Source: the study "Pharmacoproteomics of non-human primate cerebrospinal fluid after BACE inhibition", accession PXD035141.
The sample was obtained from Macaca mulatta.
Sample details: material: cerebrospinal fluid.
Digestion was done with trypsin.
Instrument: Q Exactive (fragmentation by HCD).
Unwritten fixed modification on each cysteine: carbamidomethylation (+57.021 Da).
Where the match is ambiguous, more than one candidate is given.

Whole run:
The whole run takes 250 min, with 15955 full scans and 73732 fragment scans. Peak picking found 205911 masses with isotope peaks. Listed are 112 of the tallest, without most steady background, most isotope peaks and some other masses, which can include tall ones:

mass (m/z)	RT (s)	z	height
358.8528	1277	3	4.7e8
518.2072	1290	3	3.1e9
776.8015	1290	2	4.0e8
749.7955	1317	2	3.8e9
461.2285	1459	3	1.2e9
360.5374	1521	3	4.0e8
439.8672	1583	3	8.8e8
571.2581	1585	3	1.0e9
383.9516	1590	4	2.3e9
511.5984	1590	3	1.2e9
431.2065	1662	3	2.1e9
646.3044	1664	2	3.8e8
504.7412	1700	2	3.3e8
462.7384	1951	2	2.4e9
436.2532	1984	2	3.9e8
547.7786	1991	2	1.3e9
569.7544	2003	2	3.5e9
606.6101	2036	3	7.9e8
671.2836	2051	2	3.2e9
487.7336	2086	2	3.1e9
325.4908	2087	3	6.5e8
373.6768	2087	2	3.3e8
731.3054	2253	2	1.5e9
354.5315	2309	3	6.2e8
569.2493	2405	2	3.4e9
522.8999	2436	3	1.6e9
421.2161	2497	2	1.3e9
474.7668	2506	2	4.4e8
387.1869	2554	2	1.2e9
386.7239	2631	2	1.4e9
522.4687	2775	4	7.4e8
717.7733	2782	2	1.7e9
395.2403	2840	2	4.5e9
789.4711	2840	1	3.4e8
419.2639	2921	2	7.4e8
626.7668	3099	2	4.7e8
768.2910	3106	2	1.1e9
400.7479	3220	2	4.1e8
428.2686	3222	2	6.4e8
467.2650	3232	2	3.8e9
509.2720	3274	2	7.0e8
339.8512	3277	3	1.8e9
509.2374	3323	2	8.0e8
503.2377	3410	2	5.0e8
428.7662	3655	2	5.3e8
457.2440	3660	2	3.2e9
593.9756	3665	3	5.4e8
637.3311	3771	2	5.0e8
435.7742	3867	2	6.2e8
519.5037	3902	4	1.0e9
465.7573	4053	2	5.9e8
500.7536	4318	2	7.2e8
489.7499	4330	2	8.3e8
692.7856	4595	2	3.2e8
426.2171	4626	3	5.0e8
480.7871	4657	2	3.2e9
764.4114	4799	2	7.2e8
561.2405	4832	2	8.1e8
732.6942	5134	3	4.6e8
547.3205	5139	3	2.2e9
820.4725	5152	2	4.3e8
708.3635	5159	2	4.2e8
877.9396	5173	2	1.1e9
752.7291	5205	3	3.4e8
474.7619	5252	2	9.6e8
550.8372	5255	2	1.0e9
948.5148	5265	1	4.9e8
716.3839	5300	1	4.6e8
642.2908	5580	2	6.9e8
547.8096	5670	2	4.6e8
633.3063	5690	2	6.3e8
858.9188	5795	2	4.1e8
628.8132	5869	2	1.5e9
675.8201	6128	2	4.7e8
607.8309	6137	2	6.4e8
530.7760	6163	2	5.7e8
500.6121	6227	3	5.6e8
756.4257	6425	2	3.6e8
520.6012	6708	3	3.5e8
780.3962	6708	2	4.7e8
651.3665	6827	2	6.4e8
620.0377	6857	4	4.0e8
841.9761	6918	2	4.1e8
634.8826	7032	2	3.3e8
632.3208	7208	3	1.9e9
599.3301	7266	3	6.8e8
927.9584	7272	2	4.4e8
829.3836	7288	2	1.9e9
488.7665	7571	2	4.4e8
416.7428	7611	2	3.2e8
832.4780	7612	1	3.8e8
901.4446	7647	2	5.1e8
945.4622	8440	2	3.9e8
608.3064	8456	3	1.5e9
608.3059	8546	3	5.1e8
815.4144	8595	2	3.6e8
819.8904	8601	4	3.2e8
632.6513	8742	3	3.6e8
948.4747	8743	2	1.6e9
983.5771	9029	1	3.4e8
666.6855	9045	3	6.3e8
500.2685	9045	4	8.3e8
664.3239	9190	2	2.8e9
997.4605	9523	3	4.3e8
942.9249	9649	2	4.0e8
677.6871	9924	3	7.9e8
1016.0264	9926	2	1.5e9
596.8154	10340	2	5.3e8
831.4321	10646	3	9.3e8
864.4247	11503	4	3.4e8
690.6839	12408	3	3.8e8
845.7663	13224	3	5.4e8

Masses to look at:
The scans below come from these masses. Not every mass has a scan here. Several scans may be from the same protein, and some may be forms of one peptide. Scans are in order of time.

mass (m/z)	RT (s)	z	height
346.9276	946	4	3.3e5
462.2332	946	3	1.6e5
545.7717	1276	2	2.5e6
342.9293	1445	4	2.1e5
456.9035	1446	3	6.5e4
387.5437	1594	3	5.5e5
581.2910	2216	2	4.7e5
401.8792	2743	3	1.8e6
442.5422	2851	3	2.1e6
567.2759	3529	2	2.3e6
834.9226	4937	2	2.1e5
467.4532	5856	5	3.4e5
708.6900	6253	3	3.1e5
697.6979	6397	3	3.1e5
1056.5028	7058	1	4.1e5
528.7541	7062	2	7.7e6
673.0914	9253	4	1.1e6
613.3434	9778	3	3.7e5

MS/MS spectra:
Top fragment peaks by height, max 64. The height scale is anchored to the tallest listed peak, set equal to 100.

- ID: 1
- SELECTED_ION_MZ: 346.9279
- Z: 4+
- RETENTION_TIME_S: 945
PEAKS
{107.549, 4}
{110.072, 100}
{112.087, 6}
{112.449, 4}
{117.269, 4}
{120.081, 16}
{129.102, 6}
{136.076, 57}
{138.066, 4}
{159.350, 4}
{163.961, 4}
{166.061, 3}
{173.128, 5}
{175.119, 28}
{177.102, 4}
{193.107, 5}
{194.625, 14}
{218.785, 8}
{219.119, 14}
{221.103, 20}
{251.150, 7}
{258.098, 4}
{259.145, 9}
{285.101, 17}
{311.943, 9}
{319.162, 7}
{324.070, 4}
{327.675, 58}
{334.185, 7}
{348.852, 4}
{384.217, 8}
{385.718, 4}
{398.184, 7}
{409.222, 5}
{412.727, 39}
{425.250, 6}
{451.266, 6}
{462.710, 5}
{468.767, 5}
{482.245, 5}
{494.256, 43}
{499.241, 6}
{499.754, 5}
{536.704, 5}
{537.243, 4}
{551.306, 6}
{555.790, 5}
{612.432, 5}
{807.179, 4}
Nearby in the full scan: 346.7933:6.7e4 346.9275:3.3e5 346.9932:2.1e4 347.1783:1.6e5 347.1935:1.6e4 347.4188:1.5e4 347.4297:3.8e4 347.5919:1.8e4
First choice: M(+15.99)HLYGLHEGRR, 99%
From: Tenascin XB (TNXB, F6RK27)
Annotation:
110.072,imm H
112.087,imm R-NH3
136.076,imm Y
175.119,y1+
194.625,y3++
218.785,y5+++
221.103,b2-CH4SO+
251.150,internal HL
259.145,y4++
285.101,b2+
319.162,y5-NH3++
327.675,y5++
334.185,b3-CH4SO+
384.217,y6++
398.184,b3+
412.727,y7++
494.256,y8++

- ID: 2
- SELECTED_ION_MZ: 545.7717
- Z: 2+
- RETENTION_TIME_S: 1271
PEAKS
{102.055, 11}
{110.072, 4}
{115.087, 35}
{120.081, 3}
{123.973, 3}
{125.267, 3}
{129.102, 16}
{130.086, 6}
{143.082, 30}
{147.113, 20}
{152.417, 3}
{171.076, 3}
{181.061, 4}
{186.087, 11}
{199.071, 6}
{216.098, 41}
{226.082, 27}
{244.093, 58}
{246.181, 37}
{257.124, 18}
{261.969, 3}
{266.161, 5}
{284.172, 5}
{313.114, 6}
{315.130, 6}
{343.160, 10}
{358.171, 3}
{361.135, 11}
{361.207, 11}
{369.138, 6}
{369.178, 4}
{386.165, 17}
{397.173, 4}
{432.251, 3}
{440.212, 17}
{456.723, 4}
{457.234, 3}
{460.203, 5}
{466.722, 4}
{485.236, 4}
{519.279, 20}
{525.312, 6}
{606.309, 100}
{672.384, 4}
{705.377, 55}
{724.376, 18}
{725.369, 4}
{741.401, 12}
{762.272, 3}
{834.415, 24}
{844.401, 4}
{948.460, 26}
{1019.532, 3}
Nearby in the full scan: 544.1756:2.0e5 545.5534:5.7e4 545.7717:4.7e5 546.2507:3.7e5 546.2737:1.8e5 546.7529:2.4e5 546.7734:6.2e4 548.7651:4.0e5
First choice: AANEVSSADVK, 99%
From: Limbic system associated membrane protein (LSAMP, F7FED6)
Annotation:
102.055,imm E
115.087,a2+
129.102,y1-H2O+
130.086,y1-NH3+
143.082,b2+
147.113,y1+
186.087,internal AN
216.098,internal NE-CO
226.082,internal NE-H2O
244.093,internal NE
246.181,y2+
257.124,b3+
315.130,internal ANE
343.160,internal NEV
358.171,a4+
361.135,internal SSAD
361.207,y3+
369.138,b4-NH3+
386.165,b4+
432.251,y4+
485.236,b5+
519.279,y5+
606.309,y6+
705.377,y7+
834.415,y8+
948.460,y9+

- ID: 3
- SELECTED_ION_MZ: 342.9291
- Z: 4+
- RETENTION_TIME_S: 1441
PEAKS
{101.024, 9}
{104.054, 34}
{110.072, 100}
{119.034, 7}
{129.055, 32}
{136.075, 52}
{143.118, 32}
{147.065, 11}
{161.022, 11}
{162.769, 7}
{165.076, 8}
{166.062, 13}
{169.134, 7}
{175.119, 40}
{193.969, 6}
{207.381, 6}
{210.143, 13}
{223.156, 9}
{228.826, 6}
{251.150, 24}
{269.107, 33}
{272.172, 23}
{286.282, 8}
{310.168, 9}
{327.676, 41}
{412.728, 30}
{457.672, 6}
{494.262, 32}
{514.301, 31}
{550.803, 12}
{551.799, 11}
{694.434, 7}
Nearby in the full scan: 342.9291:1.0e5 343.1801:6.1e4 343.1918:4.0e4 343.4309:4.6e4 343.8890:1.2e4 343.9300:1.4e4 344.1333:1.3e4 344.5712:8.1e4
Relative to scan 1, the neutral mass is about 16.00 Da lighter. Recurring here: that scan's y1+, y5++, y7++ and y8++. Moved by the same mass: scan 1's b2+ to 269.107.
First choice: MHLYGLHEGRR, 99%
From: Tenascin XB (TNXB, F6RK27)
Annotation:
104.054,imm M
110.072,imm H
136.075,imm Y
175.119,y1+
223.156,internal HL-CO
251.150,internal HL
269.107,b2+
310.168,y10++++
327.676,y5++
412.728,y7++
494.262,y8++
550.803,y9++

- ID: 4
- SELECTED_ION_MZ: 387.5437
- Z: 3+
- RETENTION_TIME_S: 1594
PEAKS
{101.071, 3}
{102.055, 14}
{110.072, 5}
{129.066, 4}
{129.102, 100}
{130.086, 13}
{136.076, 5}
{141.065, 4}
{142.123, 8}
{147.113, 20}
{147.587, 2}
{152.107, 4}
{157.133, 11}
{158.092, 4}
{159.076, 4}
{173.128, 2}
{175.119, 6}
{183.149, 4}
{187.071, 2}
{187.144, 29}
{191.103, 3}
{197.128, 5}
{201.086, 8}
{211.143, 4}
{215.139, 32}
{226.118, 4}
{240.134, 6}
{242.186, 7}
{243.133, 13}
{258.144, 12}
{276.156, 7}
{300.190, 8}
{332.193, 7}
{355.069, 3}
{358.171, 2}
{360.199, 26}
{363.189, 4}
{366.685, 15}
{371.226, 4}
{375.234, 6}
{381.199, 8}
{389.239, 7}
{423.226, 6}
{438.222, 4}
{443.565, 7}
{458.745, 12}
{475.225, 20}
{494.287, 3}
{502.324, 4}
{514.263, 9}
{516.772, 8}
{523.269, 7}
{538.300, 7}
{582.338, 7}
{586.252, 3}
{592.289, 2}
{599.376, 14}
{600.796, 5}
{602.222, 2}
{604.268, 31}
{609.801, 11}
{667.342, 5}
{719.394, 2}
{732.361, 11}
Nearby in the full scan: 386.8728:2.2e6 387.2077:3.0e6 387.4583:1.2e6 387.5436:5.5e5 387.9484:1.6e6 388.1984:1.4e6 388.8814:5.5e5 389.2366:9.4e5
First choice: RHSLEYSLR, 90%
From: Limbic system associated membrane protein (LSAMP, F7FED6)
Annotation:
102.055,imm E
110.072,imm H
136.076,imm Y
147.587,b2++
158.092,y1-NH3+
175.119,y1+
191.103,b3++
276.156,b2-H2O+
363.189,b3-H2O+
375.234,y3+
381.199,b3+
494.287,b4+
538.300,y4+
667.342,y5+

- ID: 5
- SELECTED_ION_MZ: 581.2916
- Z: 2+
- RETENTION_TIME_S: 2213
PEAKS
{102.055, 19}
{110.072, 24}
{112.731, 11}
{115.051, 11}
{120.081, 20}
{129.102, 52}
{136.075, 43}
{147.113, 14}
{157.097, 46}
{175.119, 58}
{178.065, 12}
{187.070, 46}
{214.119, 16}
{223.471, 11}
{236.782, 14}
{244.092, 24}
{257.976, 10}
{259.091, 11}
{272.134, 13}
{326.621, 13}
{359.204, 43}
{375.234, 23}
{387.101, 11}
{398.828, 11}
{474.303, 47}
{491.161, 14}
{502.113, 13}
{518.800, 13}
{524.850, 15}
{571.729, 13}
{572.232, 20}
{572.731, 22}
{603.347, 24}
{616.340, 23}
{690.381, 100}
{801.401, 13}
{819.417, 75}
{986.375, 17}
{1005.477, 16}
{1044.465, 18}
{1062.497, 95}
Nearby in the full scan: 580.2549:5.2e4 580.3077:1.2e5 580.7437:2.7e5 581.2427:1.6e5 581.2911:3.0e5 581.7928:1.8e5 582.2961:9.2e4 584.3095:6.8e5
First choice: VGGEESEVTVR, 99%
From: Tenascin XB (TNXB, F6RK27)
Annotation:
102.055,imm E
115.051,internal GG
129.102,a2+
157.097,b2+
175.119,y1+
187.070,internal GE
214.119,b3+
244.092,internal GGE
259.091,internal EE
375.234,y3+
474.303,y4+
603.347,y5+
690.381,y6+
801.401,y7-H2O+
819.417,y7+
1005.477,y9+
1062.497,y10+

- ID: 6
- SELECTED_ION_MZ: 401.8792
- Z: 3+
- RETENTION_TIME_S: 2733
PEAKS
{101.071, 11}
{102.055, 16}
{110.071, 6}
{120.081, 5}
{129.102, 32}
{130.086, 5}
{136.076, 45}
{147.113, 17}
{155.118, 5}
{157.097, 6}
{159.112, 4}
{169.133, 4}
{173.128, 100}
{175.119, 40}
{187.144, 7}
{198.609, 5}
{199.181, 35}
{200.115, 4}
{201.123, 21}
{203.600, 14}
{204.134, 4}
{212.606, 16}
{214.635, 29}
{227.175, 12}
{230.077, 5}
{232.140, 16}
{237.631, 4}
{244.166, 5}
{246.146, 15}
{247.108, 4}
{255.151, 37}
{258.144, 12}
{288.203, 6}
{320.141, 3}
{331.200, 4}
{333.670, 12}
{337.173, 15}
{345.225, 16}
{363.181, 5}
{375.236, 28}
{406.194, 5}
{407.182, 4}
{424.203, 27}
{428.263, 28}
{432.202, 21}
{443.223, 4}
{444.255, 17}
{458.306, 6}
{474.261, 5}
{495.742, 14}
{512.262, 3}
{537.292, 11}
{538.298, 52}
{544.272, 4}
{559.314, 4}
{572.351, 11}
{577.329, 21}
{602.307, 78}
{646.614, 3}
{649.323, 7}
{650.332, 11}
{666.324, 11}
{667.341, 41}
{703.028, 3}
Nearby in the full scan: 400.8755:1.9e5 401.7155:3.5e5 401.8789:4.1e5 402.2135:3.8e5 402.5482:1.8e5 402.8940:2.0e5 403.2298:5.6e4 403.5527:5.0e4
Relative to scan 4, this peptide measures about 43.01 Da heavier. Recurring here: that scan's y1+, y3+, y4+ and y5+. Shifted by that mass, divided by the ion's charge: that scan's b3+ to 424.203, b3++ to 212.606, b4+ to 537.292.
First choice: (+43.01)-RHSLEYSLR, 85% or something unlisted, 15%
From: Limbic system associated membrane protein (LSAMP, F7FED6)
Annotation:
102.055,imm E
110.071,imm H
136.076,imm Y
175.119,y1+
200.115,b1+
203.600,b3-H2O++
212.606,b3++
288.203,y2+
333.670,b5++
337.173,b2+
375.236,y3+
406.194,b3-H2O+
407.182,b3-NH3+
424.203,b3+
537.292,b4+
538.298,y4+
649.323,y5-H2O+
666.324,b5+
667.341,y5+

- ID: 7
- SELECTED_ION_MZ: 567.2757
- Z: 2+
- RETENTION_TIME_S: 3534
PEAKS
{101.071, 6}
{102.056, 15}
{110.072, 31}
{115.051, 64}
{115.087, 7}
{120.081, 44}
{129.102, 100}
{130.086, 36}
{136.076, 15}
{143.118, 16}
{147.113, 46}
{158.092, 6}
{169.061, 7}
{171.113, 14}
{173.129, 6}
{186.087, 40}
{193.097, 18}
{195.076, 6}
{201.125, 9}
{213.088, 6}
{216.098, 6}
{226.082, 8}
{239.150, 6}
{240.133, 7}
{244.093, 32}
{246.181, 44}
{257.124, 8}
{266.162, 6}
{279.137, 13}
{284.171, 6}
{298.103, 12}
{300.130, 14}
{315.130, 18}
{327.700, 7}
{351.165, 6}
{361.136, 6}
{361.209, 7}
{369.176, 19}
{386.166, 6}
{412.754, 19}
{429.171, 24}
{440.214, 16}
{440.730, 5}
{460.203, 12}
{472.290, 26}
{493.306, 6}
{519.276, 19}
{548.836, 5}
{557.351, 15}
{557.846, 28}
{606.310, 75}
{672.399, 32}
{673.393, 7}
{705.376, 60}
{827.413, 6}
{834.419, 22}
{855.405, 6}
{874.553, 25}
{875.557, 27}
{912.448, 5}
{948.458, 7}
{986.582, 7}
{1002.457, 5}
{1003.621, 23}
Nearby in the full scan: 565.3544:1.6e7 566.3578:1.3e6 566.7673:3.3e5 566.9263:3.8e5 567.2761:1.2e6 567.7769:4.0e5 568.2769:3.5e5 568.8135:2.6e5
Against scan 2, this peptide measures about 43.01 Da heavier. Shared peaks include that scan's y1+, y2+, y3+, y5+, y6+, y7+, y8+ and y9+. Moved by the same mass: that scan's b2+ to 186.087, b3+ to 300.130, b4+ to 429.171.
First choice: (+43.01)-AANEVSSADVK, 90%
From: Limbic system associated membrane protein (LSAMP, F7FED6)
Annotation:
102.056,imm E
115.051,b1+
129.102,y1-H2O+
130.086,y1-NH3+
147.113,y1+
158.092,a2+
186.087,b2+
246.181,y2+
300.130,b3+
315.130,internal ANE
361.136,internal SSAD
361.209,y3+
429.171,b4+
519.276,y5+
606.310,y6+
705.376,y7+
834.419,y8+
948.458,y9+

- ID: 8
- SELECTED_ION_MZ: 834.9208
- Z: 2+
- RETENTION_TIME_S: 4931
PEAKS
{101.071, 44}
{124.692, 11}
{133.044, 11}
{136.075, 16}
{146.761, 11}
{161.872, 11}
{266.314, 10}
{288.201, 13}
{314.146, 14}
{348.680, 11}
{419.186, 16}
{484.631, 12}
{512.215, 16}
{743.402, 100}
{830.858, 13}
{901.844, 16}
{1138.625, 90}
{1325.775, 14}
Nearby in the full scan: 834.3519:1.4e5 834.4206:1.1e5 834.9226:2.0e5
First choice: DTQGQPQAVPVSGDLR selected as M+1, 60% or something unlisted, 40%
From: Tenascin XB (TNXB, F6RK27), if the peptide is right
Annotation:
101.071,imm Q
288.201,y2+
314.146,internal QGQ
512.215,b5-H2O+
743.402,y7+
1138.625,y11+

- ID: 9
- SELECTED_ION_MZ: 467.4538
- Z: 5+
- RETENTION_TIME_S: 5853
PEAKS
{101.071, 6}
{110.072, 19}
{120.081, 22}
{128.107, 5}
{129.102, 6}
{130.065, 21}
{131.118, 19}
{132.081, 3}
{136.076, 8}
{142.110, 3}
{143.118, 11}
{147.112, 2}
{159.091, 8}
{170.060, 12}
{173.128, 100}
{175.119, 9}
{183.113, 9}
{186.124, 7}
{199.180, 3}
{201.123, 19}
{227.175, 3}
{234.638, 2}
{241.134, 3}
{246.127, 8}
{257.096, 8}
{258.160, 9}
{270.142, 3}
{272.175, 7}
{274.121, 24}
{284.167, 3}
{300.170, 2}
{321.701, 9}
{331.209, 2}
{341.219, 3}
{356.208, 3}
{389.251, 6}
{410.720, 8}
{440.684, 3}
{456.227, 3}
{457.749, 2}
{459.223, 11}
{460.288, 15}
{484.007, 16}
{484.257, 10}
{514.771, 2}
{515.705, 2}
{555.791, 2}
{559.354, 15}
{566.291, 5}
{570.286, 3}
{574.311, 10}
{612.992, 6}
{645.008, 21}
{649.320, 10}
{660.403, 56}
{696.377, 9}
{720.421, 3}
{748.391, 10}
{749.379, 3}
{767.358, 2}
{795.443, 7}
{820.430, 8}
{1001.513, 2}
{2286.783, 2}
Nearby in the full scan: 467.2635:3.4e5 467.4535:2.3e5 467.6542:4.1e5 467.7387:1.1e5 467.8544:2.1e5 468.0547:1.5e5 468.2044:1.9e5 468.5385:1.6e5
First choice: TVSLPDLRPGTTYHVEVHGVR, 90%
From: Tenascin XB (TNXB, F6RK27)
Annotation:
110.072,imm H
136.076,imm Y
173.128,a2+
175.119,y1+
183.113,b2-H2O+
201.123,b2+
234.638,y4++
270.142,b3-H2O+
284.167,y5++
331.209,y3+
457.749,y8-H2O++
574.311,y15+++
645.008,y17+++
696.377,y6+
795.443,y7+

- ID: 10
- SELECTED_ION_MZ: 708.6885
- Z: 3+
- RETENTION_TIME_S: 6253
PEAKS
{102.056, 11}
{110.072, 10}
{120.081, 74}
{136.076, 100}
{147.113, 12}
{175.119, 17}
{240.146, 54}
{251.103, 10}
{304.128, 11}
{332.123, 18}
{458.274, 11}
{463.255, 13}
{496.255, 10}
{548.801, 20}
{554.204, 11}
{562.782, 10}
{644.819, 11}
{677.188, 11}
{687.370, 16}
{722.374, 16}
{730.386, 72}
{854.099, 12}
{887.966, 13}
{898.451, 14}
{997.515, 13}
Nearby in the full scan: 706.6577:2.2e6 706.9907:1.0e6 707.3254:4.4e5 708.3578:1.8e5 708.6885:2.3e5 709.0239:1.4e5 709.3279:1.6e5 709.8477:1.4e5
First choice: EGYSNISYIVVNHQGISSR selected as M+1, 75% or EGYSN(+0.98)ISYIVVNHQGISSR, 15%
From: Selenoprotein P N-terminal domain-containing protein (A0A1D5QYU1)
Annotation for the leading candidate:
102.056,a1+
110.072,imm H
136.076,imm Y
175.119,y1+
251.103,internal YS
332.123,b3-H2O+
463.255,internal SYIV
548.801,y10++
730.386,y13++
898.451,y8+
997.515,y9+

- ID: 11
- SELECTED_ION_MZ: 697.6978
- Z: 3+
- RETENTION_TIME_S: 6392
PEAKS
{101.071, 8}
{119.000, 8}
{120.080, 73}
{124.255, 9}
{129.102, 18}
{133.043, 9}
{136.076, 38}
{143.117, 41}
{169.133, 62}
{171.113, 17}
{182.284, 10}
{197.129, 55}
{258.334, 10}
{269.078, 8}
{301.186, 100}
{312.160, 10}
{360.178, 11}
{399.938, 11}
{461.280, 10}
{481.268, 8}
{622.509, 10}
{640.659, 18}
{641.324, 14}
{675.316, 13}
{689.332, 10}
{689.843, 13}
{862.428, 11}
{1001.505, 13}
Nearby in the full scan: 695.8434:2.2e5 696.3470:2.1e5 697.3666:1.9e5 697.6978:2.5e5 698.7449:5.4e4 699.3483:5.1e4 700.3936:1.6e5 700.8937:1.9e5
First choice: AVPVAADQHTVTIEDLEPGK selected as M+1, 60% or something unlisted, 40%
From: Tenascin XB (TNXB, F6RK27), if the peptide is right
Annotation:
101.071,imm Q
129.102,y1-H2O+
143.117,a2+
171.113,b2+
301.186,y3+
640.659,y18+++
641.324,y6-NH3+
862.428,y16++
1001.505,y9+

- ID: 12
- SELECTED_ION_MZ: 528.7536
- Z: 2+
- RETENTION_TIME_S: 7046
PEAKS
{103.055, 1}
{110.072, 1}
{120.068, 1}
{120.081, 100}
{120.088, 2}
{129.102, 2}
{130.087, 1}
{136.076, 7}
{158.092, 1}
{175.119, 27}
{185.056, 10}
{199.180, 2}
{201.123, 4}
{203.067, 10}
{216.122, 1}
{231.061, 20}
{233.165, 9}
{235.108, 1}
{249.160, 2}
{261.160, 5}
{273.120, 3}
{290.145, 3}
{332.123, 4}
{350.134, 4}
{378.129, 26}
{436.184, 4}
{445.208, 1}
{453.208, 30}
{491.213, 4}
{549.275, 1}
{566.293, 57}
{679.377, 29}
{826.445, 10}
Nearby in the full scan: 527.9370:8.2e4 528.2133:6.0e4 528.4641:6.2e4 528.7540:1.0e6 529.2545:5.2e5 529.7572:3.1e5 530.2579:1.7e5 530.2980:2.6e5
First choice: DDFLIYDR, 99%
From: Selenoprotein P N-terminal domain-containing protein (A0A1D5QYU1)
Annotation:
120.081,imm F
136.076,imm Y
158.092,y1-NH3+
175.119,y1+
203.067,a2+
231.061,b2+
233.165,internal FL-CO
261.160,internal FL
273.120,y2-NH3+
290.145,y2+
350.134,a3+
378.129,b3+
436.184,y3-NH3+
453.208,y3+
491.213,b4+
566.293,y4+
679.377,y5+
826.445,y6+

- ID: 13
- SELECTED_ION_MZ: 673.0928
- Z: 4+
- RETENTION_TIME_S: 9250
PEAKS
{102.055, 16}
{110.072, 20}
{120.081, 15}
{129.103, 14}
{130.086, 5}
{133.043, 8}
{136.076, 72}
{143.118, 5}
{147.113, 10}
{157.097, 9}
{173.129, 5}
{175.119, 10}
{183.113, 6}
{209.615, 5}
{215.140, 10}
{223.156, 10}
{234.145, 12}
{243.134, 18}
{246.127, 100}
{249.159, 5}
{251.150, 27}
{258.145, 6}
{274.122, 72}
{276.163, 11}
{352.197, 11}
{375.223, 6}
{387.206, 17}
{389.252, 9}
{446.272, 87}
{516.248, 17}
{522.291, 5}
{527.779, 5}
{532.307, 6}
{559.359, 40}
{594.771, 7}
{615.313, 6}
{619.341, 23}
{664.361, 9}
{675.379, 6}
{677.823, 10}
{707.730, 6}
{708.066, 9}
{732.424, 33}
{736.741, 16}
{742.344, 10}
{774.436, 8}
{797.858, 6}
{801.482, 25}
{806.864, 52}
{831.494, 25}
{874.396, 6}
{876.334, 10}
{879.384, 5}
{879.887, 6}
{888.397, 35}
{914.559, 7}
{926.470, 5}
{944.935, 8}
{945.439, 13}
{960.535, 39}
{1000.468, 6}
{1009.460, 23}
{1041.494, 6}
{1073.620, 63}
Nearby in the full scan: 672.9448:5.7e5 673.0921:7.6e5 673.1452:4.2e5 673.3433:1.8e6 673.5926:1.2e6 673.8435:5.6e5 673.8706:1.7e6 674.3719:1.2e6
First choice: HLTPTGREFEGEEEYLEILGITR, 99%
From: Limbic system associated membrane protein (LSAMP, F7FED6)
Annotation:
102.055,imm E
110.072,imm H
120.081,imm F
136.076,imm Y
175.119,y1+
215.140,internal LT
223.156,a2+
243.134,internal LE
251.150,b2+
276.163,y2+
352.197,b3+
389.252,y3+
446.272,y4+
559.359,y5+
677.823,b12++
742.344,b13++
797.858,b14-H2O++
801.482,y7+
806.864,b14++
879.384,b15-H2O++
879.887,b15-NH3++
888.397,b15++
914.559,y8+
944.935,b16++
945.439,b16++ 13C
1009.460,b17++

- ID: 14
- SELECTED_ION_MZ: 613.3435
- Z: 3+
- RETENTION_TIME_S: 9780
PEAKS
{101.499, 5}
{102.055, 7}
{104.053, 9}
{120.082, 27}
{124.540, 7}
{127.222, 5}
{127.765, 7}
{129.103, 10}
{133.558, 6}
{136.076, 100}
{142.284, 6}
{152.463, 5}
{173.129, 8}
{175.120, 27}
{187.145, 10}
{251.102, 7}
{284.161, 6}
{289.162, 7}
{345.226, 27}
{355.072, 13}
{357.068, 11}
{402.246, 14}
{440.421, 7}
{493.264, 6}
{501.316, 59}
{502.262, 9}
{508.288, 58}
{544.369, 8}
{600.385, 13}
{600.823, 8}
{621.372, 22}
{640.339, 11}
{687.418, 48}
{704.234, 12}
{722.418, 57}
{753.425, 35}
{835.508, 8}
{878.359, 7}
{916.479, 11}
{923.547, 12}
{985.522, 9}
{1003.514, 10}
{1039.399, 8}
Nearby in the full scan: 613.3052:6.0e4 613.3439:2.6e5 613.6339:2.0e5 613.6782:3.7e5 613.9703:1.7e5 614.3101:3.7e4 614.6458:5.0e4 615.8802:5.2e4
First choice: DLRPGTLYSLTLYGLR, 99%
From: Tenascin XB (TNXB, F6RK27)
Annotation:
136.076,imm Y
175.120,y1+
251.102,internal YS
345.226,y3+
493.264,b9-H2O++
502.262,b9++
508.288,y4+
600.823,b11-NH3++
621.372,y5+
640.339,b6+
722.418,y6+
753.425,b7+
835.508,y7+
916.479,b8+
985.522,b9-H2O+
1003.514,b9+

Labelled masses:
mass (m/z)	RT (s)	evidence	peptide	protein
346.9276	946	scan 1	M(+15.99)HLYGLHEGRR	TNXB
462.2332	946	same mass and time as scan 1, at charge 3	M(+15.99)HLYGLHEGRR	TNXB
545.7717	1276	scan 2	AANEVSSADVK	LSAMP
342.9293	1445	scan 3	MHLYGLHEGRR	TNXB
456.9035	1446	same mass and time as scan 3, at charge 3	MHLYGLHEGRR	TNXB
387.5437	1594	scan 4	RHSLEYSLR	LSAMP
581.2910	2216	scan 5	VGGEESEVTVR	TNXB
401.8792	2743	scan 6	(+43.01)-RHSLEYSLR	LSAMP
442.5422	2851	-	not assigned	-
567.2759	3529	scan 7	(+43.01)-AANEVSSADVK	LSAMP
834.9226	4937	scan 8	DTQGQPQAVPVSGDLR selected as M+1 (uncertain)	TNXB, if the peptide is right
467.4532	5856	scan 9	TVSLPDLRPGTTYHVEVHGVR	TNXB
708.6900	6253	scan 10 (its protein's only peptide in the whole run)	EGYSNISYIVVNHQGISSR selected as M+1 (uncertain)	Selenoprotein P N-terminal domain-containing protein (A0A1D5QYU1) (rests on one peptide)
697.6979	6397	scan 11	AVPVAADQHTVTIEDLEPGK selected as M+1 (uncertain)	TNXB, if the peptide is right
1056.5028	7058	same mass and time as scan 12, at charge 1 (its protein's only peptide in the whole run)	DDFLIYDR	Selenoprotein P N-terminal domain-containing protein (A0A1D5QYU1) (rests on one peptide)
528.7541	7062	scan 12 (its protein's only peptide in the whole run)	DDFLIYDR	Selenoprotein P N-terminal domain-containing protein (A0A1D5QYU1) (rests on one peptide)
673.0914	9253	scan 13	HLTPTGREFEGEEEYLEILGITR	LSAMP
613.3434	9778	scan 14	DLRPGTLYSLTLYGLR	TNXB

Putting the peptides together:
- Scans 1, 3, 5, 9 and 14: 4 peptides of Tenascin XB (TNXB, F6RK27). These scans cover residues 1139-1159, 2408-2418, 3463-3473 and 3973-3988 of its 4486 residues. Scans 8 and 11 may belong here too.
- Scans 2, 4, 6, 7 and 13: 3 peptides of Limbic system associated membrane protein (LSAMP, F7FED6). These scans cover residues 89-97, 167-189 and 199-209 of its 338 residues.
- Scans 10 and 12: 2 peptides of Selenoprotein P N-terminal domain-containing protein (A0A1D5QYU1). These scans cover residues 39-57 and 92-99 of its 202 residues.